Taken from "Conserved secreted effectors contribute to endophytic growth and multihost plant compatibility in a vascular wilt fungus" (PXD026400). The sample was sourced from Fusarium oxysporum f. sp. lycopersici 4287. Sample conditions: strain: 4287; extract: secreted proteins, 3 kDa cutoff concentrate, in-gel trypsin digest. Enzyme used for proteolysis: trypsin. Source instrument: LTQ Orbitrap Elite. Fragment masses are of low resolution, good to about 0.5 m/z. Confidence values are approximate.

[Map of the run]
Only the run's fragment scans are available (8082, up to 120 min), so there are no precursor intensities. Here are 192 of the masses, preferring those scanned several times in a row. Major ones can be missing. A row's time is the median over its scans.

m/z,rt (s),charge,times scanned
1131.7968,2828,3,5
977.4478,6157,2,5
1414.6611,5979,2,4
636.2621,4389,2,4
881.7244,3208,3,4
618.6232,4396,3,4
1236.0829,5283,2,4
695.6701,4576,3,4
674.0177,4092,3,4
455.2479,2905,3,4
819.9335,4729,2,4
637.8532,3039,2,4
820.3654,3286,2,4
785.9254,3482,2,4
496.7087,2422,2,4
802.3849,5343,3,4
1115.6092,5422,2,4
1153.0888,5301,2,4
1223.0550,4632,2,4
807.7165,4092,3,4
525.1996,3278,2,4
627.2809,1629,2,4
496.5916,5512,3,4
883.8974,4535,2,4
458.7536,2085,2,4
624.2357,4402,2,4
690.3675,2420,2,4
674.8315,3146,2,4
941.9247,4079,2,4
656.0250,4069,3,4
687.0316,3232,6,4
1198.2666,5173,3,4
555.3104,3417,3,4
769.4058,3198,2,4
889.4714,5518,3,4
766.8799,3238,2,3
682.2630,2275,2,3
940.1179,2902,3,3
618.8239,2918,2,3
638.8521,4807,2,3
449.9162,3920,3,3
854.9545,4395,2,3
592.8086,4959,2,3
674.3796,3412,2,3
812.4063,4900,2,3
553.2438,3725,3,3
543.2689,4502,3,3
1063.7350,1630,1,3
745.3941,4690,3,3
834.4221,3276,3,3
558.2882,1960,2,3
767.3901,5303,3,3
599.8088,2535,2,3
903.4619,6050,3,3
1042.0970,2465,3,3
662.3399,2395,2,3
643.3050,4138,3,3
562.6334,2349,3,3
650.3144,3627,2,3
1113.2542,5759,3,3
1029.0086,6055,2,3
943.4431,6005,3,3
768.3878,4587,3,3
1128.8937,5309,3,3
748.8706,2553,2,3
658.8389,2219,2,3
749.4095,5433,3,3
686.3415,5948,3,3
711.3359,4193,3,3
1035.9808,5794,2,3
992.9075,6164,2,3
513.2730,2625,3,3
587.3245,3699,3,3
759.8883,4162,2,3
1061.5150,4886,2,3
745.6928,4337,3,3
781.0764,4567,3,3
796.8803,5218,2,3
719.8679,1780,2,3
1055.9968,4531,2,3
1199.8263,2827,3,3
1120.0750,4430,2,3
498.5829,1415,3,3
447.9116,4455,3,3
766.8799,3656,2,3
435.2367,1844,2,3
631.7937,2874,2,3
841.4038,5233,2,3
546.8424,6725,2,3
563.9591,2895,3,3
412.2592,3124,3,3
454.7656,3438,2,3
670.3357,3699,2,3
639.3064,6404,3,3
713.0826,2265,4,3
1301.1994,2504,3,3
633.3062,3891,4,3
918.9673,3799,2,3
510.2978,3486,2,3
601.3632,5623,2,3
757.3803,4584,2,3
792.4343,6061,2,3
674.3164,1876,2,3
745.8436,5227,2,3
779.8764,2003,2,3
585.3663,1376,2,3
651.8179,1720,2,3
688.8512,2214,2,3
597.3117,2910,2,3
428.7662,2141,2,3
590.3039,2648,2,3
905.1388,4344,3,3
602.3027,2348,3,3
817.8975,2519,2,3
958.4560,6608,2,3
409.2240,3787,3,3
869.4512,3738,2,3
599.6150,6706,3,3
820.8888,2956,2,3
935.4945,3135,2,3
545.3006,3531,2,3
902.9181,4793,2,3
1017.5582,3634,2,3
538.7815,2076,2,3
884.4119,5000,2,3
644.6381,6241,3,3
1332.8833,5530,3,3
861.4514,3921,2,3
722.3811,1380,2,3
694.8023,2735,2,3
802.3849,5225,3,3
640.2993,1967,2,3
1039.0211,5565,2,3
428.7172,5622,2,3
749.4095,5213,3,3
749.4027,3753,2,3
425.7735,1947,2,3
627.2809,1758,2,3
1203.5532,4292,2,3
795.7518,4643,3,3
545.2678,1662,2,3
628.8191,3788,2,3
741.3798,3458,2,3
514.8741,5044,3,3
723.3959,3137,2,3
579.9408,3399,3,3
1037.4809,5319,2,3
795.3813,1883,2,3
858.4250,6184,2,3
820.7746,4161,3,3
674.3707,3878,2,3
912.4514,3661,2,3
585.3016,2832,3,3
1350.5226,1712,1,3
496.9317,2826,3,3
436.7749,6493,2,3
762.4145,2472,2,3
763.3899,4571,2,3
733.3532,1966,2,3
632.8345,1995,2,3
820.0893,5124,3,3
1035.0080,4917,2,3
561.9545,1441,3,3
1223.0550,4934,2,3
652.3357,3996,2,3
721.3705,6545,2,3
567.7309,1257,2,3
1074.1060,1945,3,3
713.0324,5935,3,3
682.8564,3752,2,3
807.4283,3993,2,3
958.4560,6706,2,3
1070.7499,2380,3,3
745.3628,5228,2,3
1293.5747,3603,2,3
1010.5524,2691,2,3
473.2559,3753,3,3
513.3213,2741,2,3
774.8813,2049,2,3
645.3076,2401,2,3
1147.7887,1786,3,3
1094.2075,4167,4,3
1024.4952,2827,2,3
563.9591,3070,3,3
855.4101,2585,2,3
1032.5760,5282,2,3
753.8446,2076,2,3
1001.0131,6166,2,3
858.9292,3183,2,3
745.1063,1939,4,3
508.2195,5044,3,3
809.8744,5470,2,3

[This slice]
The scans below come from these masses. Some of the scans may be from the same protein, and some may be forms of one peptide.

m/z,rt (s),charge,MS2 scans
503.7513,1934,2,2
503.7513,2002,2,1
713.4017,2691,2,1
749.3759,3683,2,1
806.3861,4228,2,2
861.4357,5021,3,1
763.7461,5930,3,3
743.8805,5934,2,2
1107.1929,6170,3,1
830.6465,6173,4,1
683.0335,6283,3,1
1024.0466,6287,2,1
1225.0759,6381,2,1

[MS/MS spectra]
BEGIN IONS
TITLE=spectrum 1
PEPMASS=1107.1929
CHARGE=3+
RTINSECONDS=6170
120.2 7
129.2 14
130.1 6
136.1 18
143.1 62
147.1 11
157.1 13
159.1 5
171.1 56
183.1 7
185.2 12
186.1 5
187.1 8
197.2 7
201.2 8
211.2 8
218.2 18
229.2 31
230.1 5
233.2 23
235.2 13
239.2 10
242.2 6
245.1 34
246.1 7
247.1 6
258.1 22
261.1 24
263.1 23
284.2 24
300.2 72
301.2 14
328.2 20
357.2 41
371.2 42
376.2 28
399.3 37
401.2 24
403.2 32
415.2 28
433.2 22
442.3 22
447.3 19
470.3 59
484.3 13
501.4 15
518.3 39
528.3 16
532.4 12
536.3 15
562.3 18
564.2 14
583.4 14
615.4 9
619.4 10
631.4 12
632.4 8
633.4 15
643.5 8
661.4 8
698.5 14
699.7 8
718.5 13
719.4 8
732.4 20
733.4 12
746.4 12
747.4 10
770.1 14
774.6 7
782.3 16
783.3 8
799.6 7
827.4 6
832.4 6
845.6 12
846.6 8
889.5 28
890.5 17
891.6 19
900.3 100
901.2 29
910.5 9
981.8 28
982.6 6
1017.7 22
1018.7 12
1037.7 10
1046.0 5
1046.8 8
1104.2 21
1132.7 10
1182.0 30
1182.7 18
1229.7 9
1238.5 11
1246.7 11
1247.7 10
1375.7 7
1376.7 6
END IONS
Fragment ions: 147.1 = y1, 218.2 = y2, 403.2 = y4, 518.3 = y5, 631.4 = y6, 718.5 = y7, 832.4 = y8, 889.5 = y9, 1017.7 = y10, 1132.7 = y11, 1246.7 = y12, 1375.7 = y13, 770.1 = y14^2+, 900.3 = y16^2+, 981.8 = y17^2+, 1046.0 = y18^2+, 1182.0 = y21^2+, 171.1 = b2, 284.2 = b3, 399.3 = b4, 470.3 = b5, 583.4 = b6, 698.5 = b7, 845.6 = b8, 129.2 = y1-H2O, 201.2 = y2-NH3, 827.4 = b8-H2O, 143.1 = a2, 442.3 = a5, 120.2 = immonium F, 136.1 = immonium Y, 846.6 = b8 13C, 890.5 = y9 13C, 1018.7 = y10 13C, 1247.7 = y12 13C, 1376.7 = y13 13C
Putative peptide: AVLDAIDFIGVDEYPYYENDKGNSIDNAAK (near certain, 99%)
From: Glucan endo-1,3-beta-glucosidase eglC (FOXG_06041, A0A0J9UVY2)

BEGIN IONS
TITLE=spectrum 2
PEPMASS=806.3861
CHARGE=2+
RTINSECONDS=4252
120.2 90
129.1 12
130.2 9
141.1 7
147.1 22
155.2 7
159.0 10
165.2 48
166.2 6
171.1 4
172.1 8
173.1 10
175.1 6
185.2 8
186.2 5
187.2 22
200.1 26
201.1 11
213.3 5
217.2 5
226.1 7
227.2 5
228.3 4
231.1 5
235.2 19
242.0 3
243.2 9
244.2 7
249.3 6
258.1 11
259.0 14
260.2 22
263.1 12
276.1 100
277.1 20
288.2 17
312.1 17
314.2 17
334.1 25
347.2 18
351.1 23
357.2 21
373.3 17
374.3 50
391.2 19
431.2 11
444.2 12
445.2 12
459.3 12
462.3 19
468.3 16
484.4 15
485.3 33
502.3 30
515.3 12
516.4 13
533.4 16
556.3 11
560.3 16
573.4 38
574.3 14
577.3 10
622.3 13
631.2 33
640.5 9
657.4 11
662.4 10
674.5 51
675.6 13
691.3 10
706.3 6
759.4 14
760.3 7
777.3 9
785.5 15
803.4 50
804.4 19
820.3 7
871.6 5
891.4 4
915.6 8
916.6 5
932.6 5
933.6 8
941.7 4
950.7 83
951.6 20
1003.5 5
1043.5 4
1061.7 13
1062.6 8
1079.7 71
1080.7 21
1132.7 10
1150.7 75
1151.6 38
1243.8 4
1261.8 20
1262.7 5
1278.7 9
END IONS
Fragment ions: 147.1 = y1, 260.2 = y2, 374.3 = y3, 502.3 = y4, 573.4 = y5, 674.5 = y6, 803.4 = y7, 950.7 = y8, 1079.7 = y9, 1150.7 = y10, 1278.7 = y11, 187.2 = b2, 334.1 = b3, 462.3 = b4, 533.4 = b5, 662.4 = b6, 129.1 = y1-H2O, 357.2 = y3-NH3, 484.4 = y4-H2O, 485.3 = y4-NH3, 657.4 = y6-NH3, 785.5 = y7-H2O, 932.6 = y8-H2O, 933.6 = y8-NH3, 1061.7 = y9-H2O, 1132.7 = y10-H2O, 444.2 = b4-H2O, 515.3 = b5-H2O, 516.4 = b5-NH3, 159.0 = a2, 120.2 = immonium F, 574.3 = y5 13C, 675.6 = y6 13C, 804.4 = y7 13C, 951.6 = y8 13C, 1080.7 = y9 13C, 1151.6 = y10 13C
Putative peptide: ADFQAEFETAQNLK (near certain, 99%)
From: Glucan endo-1,3-beta-glucosidase eglC (FOXG_06041, A0A0J9UVY2)

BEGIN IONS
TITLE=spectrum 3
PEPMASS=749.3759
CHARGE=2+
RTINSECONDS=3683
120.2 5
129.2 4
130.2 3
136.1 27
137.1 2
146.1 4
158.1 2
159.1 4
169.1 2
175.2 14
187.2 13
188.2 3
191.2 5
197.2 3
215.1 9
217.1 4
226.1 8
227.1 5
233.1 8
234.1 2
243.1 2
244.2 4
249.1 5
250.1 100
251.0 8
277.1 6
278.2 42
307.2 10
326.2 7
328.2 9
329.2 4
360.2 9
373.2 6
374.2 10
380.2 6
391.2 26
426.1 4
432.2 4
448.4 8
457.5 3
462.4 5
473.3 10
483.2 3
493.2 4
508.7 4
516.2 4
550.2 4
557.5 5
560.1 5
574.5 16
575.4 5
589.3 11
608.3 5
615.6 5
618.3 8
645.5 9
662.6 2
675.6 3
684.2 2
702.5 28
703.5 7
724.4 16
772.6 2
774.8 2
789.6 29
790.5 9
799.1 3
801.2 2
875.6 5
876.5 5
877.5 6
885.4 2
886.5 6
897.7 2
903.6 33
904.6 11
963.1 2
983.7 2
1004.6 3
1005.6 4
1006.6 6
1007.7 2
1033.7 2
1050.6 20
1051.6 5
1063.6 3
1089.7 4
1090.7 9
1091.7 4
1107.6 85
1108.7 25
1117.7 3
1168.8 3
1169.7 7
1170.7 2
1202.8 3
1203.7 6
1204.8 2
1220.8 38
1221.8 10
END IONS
Fragment ions: 175.2 = y1, 360.2 = y3, 473.3 = y4, 574.5 = y5, 645.5 = y6, 702.5 = y7, 789.6 = y8, 903.6 = y9, 1050.6 = y10, 1107.6 = y11, 1220.8 = y12, 278.2 = b2, 391.2 = b3, 448.4 = b4, 886.5 = y9-NH3, 1089.7 = y11-H2O, 1090.7 = y11-NH3, 1202.8 = y12-H2O, 1203.7 = y12-NH3, 373.2 = b3-H2O, 374.2 = b3-NH3, 250.1 = a2, 120.2 = immonium F, 136.1 = immonium Y, 575.4 = y5 13C, 703.5 = y7 13C, 790.5 = y8 13C, 904.6 = y9 13C, 1051.6 = y10 13C, 1091.7 = y11-NH3 13C, 1108.7 = y11 13C, 1204.8 = y12-NH3 13C, 1221.8 = y12 13C
Putative peptide: NYLGFNSGATLANR (near certain, 99%)
From: Glucan endo-1,3-beta-glucosidase eglC (FOXG_06041, A0A0J9UVY2)

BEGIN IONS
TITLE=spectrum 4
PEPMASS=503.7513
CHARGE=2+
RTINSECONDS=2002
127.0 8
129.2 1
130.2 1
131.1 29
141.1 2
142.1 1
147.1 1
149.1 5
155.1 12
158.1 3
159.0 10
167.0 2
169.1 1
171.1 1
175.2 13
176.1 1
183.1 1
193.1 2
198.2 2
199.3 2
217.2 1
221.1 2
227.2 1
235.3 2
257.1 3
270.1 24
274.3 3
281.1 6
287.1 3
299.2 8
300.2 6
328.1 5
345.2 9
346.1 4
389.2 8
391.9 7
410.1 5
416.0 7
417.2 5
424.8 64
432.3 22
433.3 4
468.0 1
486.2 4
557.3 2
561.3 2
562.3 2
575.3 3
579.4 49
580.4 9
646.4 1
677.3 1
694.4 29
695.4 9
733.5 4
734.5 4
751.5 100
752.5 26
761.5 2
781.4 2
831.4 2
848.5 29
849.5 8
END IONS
Fragment ions: 175.2 = y1, 274.3 = y2, 345.2 = y3, 432.3 = y4, 579.4 = y5, 694.4 = y6, 751.5 = y7, 848.5 = y8, 424.8 = y8^2+, 159.0 = b2, 575.3 = b6, 158.1 = y1-NH3, 257.1 = y2-NH3, 131.1 = a2, 433.3 = y4 13C, 580.4 = y5 13C, 695.4 = y6 13C, 752.5 = y7 13C, 849.5 = y8 13C
Putative peptide: SAPGDFSAVR (near certain, 99%)
From: Glucan endo-1,3-beta-glucosidase eglC (FOXG_06041, A0A0J9UVY2)

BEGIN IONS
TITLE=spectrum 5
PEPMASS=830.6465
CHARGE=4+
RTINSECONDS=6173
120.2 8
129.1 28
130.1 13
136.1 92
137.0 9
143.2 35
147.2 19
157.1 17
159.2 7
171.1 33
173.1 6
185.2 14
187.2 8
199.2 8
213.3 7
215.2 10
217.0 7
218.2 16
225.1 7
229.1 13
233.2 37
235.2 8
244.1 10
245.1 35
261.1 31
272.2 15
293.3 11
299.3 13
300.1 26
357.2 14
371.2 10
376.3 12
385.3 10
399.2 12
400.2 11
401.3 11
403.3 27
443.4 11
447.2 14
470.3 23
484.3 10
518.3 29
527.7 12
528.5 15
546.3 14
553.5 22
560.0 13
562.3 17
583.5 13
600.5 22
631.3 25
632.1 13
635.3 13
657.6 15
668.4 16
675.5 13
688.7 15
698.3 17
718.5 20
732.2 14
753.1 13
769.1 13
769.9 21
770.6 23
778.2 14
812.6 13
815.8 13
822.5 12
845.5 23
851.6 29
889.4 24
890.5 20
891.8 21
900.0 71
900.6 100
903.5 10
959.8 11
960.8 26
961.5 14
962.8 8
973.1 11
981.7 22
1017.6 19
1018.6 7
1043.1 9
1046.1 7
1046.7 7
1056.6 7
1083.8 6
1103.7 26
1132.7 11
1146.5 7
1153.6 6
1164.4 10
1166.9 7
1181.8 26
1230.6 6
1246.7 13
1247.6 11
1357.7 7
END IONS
The same neutral mass as scan 1, in a different charge state and at about the same time. Recurring here: scan 1's y10, y11, y12, y14^2+, y16^2+, y17^2+, y18^2+ and y21^2+.
Fragment ions: 147.2 = y1, 218.2 = y2, 403.3 = y4, 518.3 = y5, 631.3 = y6, 718.5 = y7, 889.4 = y9, 1017.6 = y10, 1132.7 = y11, 1246.7 = y12, 769.9 = y14^2+, 851.6 = y15^2+, 900.0 = y16^2+, 981.7 = y17^2+, 1046.1 = y18^2+, 1103.7 = y19^2+, 1181.8 = y21^2+, 1083.8 = y29^3+, 171.1 = b2, 399.2 = b4, 470.3 = b5, 698.3 = b7, 845.5 = b8, 129.1 = y1-H2O, 272.2 = y3-NH3, 385.3 = y4-H2O, 1357.7 = y13-H2O, 143.2 = a2, 120.2 = immonium F, 136.1 = immonium Y, 1018.6 = y10 13C, 1247.6 = y12 13C
Putative peptide: AVLDAIDFIGVDEYPYYENDKGNSIDNAAK (near certain, 99%)
From: Glucan endo-1,3-beta-glucosidase eglC (FOXG_06041, A0A0J9UVY2)

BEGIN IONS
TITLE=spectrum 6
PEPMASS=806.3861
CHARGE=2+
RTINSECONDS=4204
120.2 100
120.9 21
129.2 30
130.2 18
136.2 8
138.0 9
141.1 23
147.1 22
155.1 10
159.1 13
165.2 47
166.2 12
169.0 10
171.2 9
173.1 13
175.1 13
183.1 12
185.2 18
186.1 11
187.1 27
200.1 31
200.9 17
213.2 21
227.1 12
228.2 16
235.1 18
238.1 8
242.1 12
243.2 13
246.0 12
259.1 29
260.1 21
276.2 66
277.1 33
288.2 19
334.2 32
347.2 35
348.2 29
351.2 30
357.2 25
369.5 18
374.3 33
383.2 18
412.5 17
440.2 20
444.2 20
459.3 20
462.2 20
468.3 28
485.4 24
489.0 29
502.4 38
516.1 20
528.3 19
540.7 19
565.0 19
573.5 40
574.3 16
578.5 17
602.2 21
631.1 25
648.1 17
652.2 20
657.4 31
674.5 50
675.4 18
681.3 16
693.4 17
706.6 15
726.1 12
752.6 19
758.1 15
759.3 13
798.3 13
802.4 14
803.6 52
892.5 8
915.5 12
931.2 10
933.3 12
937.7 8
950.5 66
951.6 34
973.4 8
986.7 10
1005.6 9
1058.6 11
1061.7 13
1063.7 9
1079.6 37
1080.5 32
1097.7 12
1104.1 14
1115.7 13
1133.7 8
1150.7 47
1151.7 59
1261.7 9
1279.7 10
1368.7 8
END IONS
Same precursor as scan 2. Shared peaks include scan 2's y3, y4, y5, y6, y7, y8, y9 and y10.
Fragment ions: 147.1 = y1, 374.3 = y3, 502.4 = y4, 573.5 = y5, 674.5 = y6, 803.6 = y7, 950.5 = y8, 1079.6 = y9, 540.7 = y9^2+, 1150.7 = y10, 187.1 = b2, 334.2 = b3, 462.2 = b4, 129.2 = y1-H2O, 485.4 = y4-NH3, 1133.7 = y10-NH3, 1261.7 = y11-NH3, 444.2 = b4-H2O, 159.1 = a2, 120.2 = immonium F, 675.4 = y6 13C, 951.6 = y8 13C, 1080.5 = y9 13C
Putative peptide: ADFQAEFETAQNLK (near certain, 99%)
From: Glucan endo-1,3-beta-glucosidase eglC (FOXG_06041, A0A0J9UVY2)

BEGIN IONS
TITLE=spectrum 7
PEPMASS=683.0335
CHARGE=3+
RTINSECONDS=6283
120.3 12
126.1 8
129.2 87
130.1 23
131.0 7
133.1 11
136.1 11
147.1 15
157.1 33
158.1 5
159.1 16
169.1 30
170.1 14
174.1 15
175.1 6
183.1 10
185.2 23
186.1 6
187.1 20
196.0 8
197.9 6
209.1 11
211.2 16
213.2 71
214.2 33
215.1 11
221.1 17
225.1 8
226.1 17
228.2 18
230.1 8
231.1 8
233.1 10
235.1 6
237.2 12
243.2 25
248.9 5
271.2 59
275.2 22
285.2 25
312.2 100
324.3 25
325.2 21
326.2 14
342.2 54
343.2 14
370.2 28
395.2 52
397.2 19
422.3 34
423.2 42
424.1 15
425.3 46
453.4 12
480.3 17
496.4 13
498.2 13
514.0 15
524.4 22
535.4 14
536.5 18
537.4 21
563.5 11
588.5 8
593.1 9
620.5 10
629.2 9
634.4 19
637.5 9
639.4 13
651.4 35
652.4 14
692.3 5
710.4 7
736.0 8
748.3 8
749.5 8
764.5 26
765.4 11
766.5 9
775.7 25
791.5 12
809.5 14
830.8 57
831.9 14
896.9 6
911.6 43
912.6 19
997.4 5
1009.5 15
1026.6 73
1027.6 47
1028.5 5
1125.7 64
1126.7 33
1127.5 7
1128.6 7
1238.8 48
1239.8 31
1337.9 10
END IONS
Fragment ions: 147.1 = y1, 275.2 = y2, 422.3 = y3, 537.4 = y4, 651.4 = y5, 764.5 = y6, 911.6 = y7, 1026.6 = y8, 514.0 = y8^2+, 1125.7 = y9, 563.5 = y9^2+, 1238.8 = y10, 1337.9 = y11, 775.7 = y13^2+, 271.2 = b4, 370.2 = b5, 498.2 = b6, 710.4 = b8, 809.5 = b9, 129.2 = y1-H2O, 634.4 = y5-NH3, 1009.5 = y8-NH3, 480.3 = b6-H2O, 692.3 = b8-H2O, 243.2 = a4, 652.4 = y5 13C, 765.4 = y6 13C, 912.6 = y7 13C, 1027.6 = y8 13C, 1126.7 = y9 13C, 1239.8 = y10 13C
Putative peptide: GGVGVQPDVLVDFINDFKK (near certain, 99%)
From: Glucan endo-1,3-beta-glucosidase eglC (FOXG_06041, A0A0J9UVY2)

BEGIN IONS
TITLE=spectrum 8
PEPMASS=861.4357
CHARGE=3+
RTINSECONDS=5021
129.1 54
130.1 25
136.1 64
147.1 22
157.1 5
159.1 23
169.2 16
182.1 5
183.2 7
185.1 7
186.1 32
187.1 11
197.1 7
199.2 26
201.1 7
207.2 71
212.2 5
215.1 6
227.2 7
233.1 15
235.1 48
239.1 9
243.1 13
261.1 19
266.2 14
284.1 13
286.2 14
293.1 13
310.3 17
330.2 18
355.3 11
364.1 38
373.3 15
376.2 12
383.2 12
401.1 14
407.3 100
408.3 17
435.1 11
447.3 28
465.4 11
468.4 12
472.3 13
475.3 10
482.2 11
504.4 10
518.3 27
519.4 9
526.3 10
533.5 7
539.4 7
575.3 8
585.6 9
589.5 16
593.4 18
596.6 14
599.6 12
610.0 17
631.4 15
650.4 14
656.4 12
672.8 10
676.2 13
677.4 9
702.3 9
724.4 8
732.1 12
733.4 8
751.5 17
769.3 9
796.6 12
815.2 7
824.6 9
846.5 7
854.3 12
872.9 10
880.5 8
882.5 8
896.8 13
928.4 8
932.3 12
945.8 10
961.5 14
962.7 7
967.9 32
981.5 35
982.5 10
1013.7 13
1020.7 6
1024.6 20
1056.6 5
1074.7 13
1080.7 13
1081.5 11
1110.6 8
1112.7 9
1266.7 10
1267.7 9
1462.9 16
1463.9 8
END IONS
Fragment ions: 147.1 = y1, 310.3 = y2, 407.3 = y3, 593.4 = y4, 650.4 = y5, 751.5 = y6, 880.5 = y7, 981.5 = y8, 1080.7 = y9, 1266.7 = y10, 1462.9 = y12, 732.1 = y12^2+, 824.6 = y14^2+, 896.8 = y16^2+, 932.3 = y17^2+, 967.9 = y18^2+, 1074.7 = y20^2+, 235.1 = b2, 364.1 = b3, 435.1 = b4, 129.1 = y1-H2O, 293.1 = y2-NH3, 575.3 = y4-H2O, 733.4 = y6-H2O, 518.3 = b5-H2O, 631.4 = b6-H2O, 702.3 = b7-H2O, 207.2 = a2, 136.1 = immonium Y, 159.1 = immonium W, 408.3 = y3 13C, 519.4 = b5-H2O 13C, 982.5 = y8 13C, 1081.5 = y9 13C, 1267.7 = y10 13C, 1463.9 = y12 13C
Putative peptide: AYEATIAASGGKPVWVTETGWPYK (near certain, 99%)
From: Glucan endo-1,3-beta-glucosidase eglC (FOXG_06041, A0A0J9UVY2)

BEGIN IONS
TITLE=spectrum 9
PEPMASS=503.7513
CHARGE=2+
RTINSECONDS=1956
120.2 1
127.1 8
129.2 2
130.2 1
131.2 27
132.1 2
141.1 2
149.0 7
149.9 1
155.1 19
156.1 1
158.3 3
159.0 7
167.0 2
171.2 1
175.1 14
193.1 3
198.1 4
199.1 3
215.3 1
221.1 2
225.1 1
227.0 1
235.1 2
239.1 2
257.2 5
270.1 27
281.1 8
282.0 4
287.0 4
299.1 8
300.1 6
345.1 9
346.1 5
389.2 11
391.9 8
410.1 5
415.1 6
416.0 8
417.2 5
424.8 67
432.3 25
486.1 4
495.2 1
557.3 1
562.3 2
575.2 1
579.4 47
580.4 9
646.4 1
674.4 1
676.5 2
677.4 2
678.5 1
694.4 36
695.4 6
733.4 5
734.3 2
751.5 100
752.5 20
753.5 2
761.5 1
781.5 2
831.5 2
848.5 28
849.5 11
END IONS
The same precursor as scan 4. Shared peaks include that scan's y1, y3, y4, y5, y6, y7, y8 and y8^2+.
Fragment ions: 175.1 = y1, 345.1 = y3, 432.3 = y4, 579.4 = y5, 694.4 = y6, 751.5 = y7, 848.5 = y8, 424.8 = y8^2+, 159.0 = b2, 257.2 = y2-NH3, 562.3 = y5-NH3, 831.5 = y8-NH3, 141.1 = b2-H2O, 410.1 = b5-H2O, 131.2 = a2, 580.4 = y5 13C, 695.4 = y6 13C, 752.5 = y7 13C, 849.5 = y8 13C
Putative peptide: SAPGDFSAVR (near certain, 99%)
From: Glucan endo-1,3-beta-glucosidase eglC (FOXG_06041, A0A0J9UVY2)

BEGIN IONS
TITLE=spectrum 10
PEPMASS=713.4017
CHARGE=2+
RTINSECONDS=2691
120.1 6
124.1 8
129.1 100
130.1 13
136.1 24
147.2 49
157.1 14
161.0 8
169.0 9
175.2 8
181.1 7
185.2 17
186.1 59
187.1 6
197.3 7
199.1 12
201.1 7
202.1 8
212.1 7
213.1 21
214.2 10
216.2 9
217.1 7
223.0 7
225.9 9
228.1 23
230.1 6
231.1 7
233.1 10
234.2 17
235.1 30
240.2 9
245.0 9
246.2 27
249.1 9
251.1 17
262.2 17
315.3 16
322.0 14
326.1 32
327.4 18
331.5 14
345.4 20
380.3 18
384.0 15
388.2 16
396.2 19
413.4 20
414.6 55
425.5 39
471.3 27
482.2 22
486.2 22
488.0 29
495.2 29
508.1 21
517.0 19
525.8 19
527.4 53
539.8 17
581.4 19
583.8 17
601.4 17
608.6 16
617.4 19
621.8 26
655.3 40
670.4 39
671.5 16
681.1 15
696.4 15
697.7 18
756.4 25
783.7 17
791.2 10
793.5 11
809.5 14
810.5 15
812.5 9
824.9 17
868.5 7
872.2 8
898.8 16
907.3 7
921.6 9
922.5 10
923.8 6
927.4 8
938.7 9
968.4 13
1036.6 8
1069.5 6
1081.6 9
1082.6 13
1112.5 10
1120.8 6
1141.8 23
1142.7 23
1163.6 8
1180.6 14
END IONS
Fragment ions: 147.2 = y1, 246.2 = y2, 345.4 = y3, 670.4 = y6, 783.7 = y7, 1141.8 = y10, 157.1 = b2, 756.4 = b7, 968.4 = b9, 1081.6 = b10, 1180.6 = b11, 228.1 = y2-H2O, 396.2 = b4-H2O, 1163.6 = b11-NH3, 129.1 = a2, 671.5 = y6 13C
Putative peptide: VGKENDIPDIVVK (near certain, 99%)
From: Lysophospholipase (BFJ69_g13152, A0A420MLR7)

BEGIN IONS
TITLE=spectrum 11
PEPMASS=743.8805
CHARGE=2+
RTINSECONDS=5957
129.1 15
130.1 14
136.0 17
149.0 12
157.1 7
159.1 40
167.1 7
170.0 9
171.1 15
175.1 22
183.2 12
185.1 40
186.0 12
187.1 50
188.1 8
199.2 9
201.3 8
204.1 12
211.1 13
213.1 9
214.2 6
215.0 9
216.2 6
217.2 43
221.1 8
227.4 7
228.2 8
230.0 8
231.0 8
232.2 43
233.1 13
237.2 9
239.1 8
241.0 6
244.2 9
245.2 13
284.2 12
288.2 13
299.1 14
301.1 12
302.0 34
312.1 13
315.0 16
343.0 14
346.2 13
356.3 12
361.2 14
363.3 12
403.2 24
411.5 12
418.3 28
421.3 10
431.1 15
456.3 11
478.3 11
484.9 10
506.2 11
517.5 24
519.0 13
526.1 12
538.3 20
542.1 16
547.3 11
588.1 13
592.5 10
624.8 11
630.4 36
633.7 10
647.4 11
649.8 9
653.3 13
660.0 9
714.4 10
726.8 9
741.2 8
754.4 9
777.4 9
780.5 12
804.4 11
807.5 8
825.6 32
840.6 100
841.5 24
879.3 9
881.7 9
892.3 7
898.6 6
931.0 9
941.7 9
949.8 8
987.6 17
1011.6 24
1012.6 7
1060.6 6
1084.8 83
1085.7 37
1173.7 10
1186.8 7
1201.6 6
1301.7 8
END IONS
Fragment ions: 175.1 = y1, 232.2 = y2, 418.3 = y4, 517.5 = y5, 630.4 = y6, 840.6 = y8, 987.6 = y9, 1084.8 = y10, 187.1 = b2, 302.0 = b3, 403.2 = b4, 647.4 = b6, 157.1 = y1-H2O, 284.2 = b3-H2O, 159.1 = a2, 841.5 = y8 13C, 1085.7 = y10 13C
Putative peptide: DADTPFPILVADGR (near certain, 99%)
From: Lysophospholipase (BFJ69_g13152, A0A420MLR7)

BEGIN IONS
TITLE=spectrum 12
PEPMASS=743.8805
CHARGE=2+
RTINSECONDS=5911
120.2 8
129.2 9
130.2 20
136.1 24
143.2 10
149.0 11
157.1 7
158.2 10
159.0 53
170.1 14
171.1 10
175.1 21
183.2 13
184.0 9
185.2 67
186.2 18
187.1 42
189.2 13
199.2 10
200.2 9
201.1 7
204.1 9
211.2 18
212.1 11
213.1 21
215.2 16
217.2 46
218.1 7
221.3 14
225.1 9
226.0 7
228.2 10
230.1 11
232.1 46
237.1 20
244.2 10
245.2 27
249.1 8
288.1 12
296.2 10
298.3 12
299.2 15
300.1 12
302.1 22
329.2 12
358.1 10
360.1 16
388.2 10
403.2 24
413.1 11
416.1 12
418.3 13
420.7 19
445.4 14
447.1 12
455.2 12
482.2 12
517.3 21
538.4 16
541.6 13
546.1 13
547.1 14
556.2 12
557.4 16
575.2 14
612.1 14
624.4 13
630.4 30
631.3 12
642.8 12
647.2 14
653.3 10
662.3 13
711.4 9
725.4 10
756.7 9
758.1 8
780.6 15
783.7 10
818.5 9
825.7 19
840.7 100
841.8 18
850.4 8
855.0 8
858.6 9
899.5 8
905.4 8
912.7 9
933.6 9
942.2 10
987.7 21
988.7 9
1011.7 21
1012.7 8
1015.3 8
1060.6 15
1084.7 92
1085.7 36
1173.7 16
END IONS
Same precursor as scan 11. The peaks in common include that scan's y1, y2, y4, y5, y6, y8, y9 and y10.
Fragment ions: 175.1 = y1, 232.1 = y2, 418.3 = y4, 517.3 = y5, 630.4 = y6, 840.7 = y8, 987.7 = y9, 1084.7 = y10, 187.1 = b2, 302.1 = b3, 403.2 = b4, 647.2 = b6, 157.1 = y1-H2O, 158.2 = y1-NH3, 215.2 = y2-NH3, 329.2 = y3-H2O, 482.2 = b5-H2O, 159.0 = a2, 120.2 = immonium F, 631.3 = y6 13C, 841.8 = y8 13C, 988.7 = y9 13C, 1085.7 = y10 13C
Putative peptide: DADTPFPILVADGR (near certain, 99%)
From: Lysophospholipase (BFJ69_g13152, A0A420MLR7)

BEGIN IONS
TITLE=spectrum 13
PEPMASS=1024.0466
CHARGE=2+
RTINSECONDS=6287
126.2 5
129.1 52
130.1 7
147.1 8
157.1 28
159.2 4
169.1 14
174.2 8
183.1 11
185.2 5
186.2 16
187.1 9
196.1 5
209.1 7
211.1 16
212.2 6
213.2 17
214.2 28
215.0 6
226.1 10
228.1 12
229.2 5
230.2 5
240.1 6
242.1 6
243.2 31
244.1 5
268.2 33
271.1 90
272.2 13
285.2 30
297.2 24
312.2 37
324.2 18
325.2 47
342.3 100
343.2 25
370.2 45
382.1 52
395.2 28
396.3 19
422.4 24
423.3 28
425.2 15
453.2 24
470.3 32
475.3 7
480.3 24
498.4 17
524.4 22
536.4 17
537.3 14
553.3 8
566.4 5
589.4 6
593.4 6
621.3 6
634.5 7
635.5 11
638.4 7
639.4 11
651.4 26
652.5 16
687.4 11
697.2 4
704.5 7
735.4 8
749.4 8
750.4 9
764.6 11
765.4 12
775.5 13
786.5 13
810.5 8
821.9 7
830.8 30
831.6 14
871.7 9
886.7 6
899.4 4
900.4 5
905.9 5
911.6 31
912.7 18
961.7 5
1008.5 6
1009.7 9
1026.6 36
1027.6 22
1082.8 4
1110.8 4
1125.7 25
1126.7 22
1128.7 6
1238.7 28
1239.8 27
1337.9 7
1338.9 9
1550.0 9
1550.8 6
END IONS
Same neutral mass as scan 7, in a different charge state and at about the same time. The peaks in common include that scan's y5, y6, y7, y8, y9, y10, y11 and y13^2+.
Fragment ions: 147.1 = y1, 422.4 = y3, 651.4 = y5, 764.6 = y6, 911.6 = y7, 1026.6 = y8, 1125.7 = y9, 1238.7 = y10, 1337.9 = y11, 1550.0 = y13, 775.5 = y13^2+, 214.2 = b3, 271.1 = b4, 370.2 = b5, 498.4 = b6, 129.1 = y1-H2O, 634.5 = y5-NH3, 1008.5 = y8-H2O, 1009.7 = y8-NH3, 830.8 = y14-H2O^2+, 196.1 = b3-H2O, 480.3 = b6-H2O, 186.2 = a3, 243.2 = a4, 342.3 = a5, 470.3 = a6, 912.7 = y7 13C, 1027.6 = y8 13C, 1126.7 = y9 13C, 1239.8 = y10 13C, 1550.8 = y13 13C
Putative peptide: GGVGVQPDVLVDFINDFKK (near certain, 99%)
From: Glucan endo-1,3-beta-glucosidase eglC (FOXG_06041, A0A0J9UVY2)

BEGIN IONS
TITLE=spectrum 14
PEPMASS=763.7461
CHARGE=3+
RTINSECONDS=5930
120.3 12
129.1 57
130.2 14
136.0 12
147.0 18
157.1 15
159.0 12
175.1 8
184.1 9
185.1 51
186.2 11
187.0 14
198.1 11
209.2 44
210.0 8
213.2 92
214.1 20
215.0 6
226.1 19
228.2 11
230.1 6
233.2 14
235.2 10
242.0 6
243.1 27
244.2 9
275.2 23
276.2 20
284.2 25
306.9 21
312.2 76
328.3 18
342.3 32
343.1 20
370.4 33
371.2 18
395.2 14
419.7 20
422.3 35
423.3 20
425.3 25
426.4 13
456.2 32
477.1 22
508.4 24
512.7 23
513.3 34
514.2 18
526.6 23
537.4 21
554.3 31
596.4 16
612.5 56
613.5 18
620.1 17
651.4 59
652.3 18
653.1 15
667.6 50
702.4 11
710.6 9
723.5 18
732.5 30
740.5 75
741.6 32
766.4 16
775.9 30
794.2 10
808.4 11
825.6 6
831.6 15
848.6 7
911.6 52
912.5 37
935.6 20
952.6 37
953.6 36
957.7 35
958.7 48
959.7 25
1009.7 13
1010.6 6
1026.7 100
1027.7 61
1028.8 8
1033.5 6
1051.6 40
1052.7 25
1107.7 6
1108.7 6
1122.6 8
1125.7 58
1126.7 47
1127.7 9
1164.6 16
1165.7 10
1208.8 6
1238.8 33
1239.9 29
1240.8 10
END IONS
Compared with scan 7, this peptide measures about 242.14 Da heavier. Recurring here: scan 7's y3, y4, y5, y7, y8, y9, y10 and y13^2+. Moved by the same mass: scan 7's b4 to 513.3 (b6 here), b5 to 612.5 (b7 here), b6 to 740.5 (b8 here), b8 to 952.6 (b10 here), b9 to 1051.6 (b11 here).
Fragment ions: 275.2 = y2, 422.3 = y3, 537.4 = y4, 651.4 = y5, 911.6 = y7, 1026.7 = y8, 1125.7 = y9, 1238.8 = y10, 620.1 = y10^2+, 775.9 = y13^2+, 243.1 = b2, 513.3 = b6, 612.5 = b7, 306.9 = b7^2+, 740.5 = b8, 952.6 = b10, 477.1 = b10^2+, 1051.6 = b11, 526.6 = b11^2+, 129.1 = y1-H2O, 1107.7 = y9-H2O, 456.2 = b5 or y7^2+, 120.3 = immonium F, 613.5 = b7 13C, 652.3 = y5 13C, 741.6 = b8 13C, 912.5 = y7 13C, 1027.7 = y8 13C, 1052.7 = b11 13C, 1126.7 = y9 13C, 1239.9 = y10 13C
Putative peptide: NKGGVGVQPDVLVDFINDFKK (near certain, 99%)
From: Glucan endo-1,3-beta-glucosidase eglC (FOXG_06041, A0A0J9UVY2)

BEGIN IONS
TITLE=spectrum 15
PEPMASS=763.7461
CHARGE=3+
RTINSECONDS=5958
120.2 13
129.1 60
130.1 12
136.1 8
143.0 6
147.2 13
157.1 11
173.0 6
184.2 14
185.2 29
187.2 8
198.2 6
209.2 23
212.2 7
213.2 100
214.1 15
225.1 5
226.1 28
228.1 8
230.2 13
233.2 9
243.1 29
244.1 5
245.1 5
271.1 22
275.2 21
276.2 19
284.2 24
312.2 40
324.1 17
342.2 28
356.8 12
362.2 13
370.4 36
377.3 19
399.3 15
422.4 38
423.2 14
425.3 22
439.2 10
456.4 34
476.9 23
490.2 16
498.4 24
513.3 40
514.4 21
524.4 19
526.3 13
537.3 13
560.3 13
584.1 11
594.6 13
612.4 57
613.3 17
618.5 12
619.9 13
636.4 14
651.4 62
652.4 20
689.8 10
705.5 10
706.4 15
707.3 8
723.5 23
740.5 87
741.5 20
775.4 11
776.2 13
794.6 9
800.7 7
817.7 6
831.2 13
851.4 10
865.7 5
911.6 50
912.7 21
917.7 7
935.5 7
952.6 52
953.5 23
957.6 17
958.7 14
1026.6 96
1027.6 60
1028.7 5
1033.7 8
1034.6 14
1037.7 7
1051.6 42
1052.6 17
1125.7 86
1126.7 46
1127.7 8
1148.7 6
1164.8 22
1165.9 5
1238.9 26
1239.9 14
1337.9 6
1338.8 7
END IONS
The same precursor as scan 14 and at about the same time. The peaks in common include that scan's y3, y4, y5, y7, y8, y9, y10 and y10^2+.
Fragment ions: 147.2 = y1, 275.2 = y2, 422.4 = y3, 537.3 = y4, 651.4 = y5, 911.6 = y7, 1026.6 = y8, 1125.7 = y9, 1238.9 = y10, 619.9 = y10^2+, 1337.9 = y11, 775.4 = y13^2+, 560.3 = y14^3+, 917.7 = y16^2+, 243.1 = b2, 456.4 = b5, 513.3 = b6, 612.4 = b7, 740.5 = b8, 952.6 = b10, 476.9 = b10^2+, 1051.6 = b11, 526.3 = b11^2+, 1164.8 = b12, 689.8 = b14^2+, 935.5 = b10-NH3, 1033.7 = b11-H2O, 120.2 = immonium F, 423.2 = y3 13C, 613.3 = b7 13C, 652.4 = y5 13C, 741.5 = b8 13C, 912.7 = y7 13C, 953.5 = b10 13C, 1027.6 = y8 13C, 1052.6 = b11 13C, 1126.7 = y9 13C, 1165.9 = b12 13C, 1239.9 = y10 13C, 1338.8 = y11 13C
Putative peptide: NKGGVGVQPDVLVDFINDFKK (near certain, 99%)
From: Glucan endo-1,3-beta-glucosidase eglC (FOXG_06041, A0A0J9UVY2)

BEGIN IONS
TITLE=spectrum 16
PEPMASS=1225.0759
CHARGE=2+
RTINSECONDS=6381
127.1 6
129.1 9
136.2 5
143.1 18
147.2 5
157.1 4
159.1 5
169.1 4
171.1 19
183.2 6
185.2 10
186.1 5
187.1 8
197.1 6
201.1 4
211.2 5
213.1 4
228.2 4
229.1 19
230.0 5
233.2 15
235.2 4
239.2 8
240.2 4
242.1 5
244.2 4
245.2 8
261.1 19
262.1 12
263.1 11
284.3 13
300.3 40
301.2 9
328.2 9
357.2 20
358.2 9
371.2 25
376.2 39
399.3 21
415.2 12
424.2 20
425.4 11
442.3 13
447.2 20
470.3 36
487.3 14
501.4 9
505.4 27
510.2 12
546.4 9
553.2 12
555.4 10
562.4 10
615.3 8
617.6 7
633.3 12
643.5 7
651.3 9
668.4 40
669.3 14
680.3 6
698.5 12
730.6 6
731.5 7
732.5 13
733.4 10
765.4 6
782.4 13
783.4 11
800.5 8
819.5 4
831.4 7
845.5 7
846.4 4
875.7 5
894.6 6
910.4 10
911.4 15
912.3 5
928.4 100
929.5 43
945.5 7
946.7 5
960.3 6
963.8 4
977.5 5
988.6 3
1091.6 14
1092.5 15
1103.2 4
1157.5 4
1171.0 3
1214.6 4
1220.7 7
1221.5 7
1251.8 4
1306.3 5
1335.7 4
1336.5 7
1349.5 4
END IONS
Against scan 1, this peptide measures about 870.42 Da lighter. The peaks in common include scan 1's b2, b3, b4, b5, b7, b8 and y1. Moved by the same mass: that scan's y12 to 376.2 (y3 here), y13 to 505.4 (y4 here).
Fragment ions: 147.2 = y1, 376.2 = y3, 505.4 = y4, 668.4 = y5, 831.4 = y6, 928.4 = y7, 1091.6 = y8, 1220.7 = y9, 1335.7 = y10, 171.1 = b2, 284.3 = b3, 399.3 = b4, 470.3 = b5, 698.5 = b7, 845.5 = b8, 129.1 = y1-H2O, 244.2 = y2-H2O, 245.2 = y2-NH3, 487.3 = y4-H2O, 651.3 = y5-NH3, 910.4 = y7-H2O, 911.4 = y7-NH3, 680.3 = b7-H2O, 143.1 = a2, 371.2 = a4, 442.3 = a5, 555.4 = a6, 136.2 = immonium Y, 669.3 = y5 13C, 846.4 = b8 13C, 912.3 = y7-NH3 13C, 929.5 = y7 13C
Putative peptide: AVLDAIDFIGVDEYPYYENDK (near certain, 99%)
From: Glucan endo-1,3-beta-glucosidase eglC (FOXG_06041, A0A0J9UVY2)

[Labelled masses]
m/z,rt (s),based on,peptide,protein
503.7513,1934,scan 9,SAPGDFSAVR,"Glucan endo-1,3-beta-glucosidase eglC (A0A0J9UVY2)"
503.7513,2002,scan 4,SAPGDFSAVR,"Glucan endo-1,3-beta-glucosidase eglC (A0A0J9UVY2)"
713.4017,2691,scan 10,VGKENDIPDIVVK,Lysophospholipase (A0A420MLR7)
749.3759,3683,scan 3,NYLGFNSGATLANR,"Glucan endo-1,3-beta-glucosidase eglC (A0A0J9UVY2)"
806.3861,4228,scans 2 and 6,ADFQAEFETAQNLK,"Glucan endo-1,3-beta-glucosidase eglC (A0A0J9UVY2)"
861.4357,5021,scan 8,AYEATIAASGGKPVWVTETGWPYK,"Glucan endo-1,3-beta-glucosidase eglC (A0A0J9UVY2)"
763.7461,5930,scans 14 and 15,NKGGVGVQPDVLVDFINDFKK,"Glucan endo-1,3-beta-glucosidase eglC (A0A0J9UVY2)"
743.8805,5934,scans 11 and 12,DADTPFPILVADGR,Lysophospholipase (A0A420MLR7)
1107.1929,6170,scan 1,AVLDAIDFIGVDEYPYYENDKGNSIDNAAK,"Glucan endo-1,3-beta-glucosidase eglC (A0A0J9UVY2)"
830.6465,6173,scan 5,AVLDAIDFIGVDEYPYYENDKGNSIDNAAK,"Glucan endo-1,3-beta-glucosidase eglC (A0A0J9UVY2)"
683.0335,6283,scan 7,GGVGVQPDVLVDFINDFKK,"Glucan endo-1,3-beta-glucosidase eglC (A0A0J9UVY2)"
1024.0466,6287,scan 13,GGVGVQPDVLVDFINDFKK,"Glucan endo-1,3-beta-glucosidase eglC (A0A0J9UVY2)"
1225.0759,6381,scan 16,AVLDAIDFIGVDEYPYYENDK,"Glucan endo-1,3-beta-glucosidase eglC (A0A0J9UVY2)"

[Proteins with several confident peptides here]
- Scans 1, 2, 3, 4, 5, 6, 7, 8, 9, 13, 14, 15 and 16: 8 peptides of Glucan endo-1,3-beta-glucosidase eglC (FOXG_06041, A0A0J9UVY2). These scans cover residues 20-33, 39-62, 143-163, 191-220 and 225-248 of its 456 residues.
- Scans 10, 11 and 12: 2 peptides of Lysophospholipase (BFJ69_g13152, A0A420MLR7). These scans cover residues 263-276 and 357-369 of its 648 residues.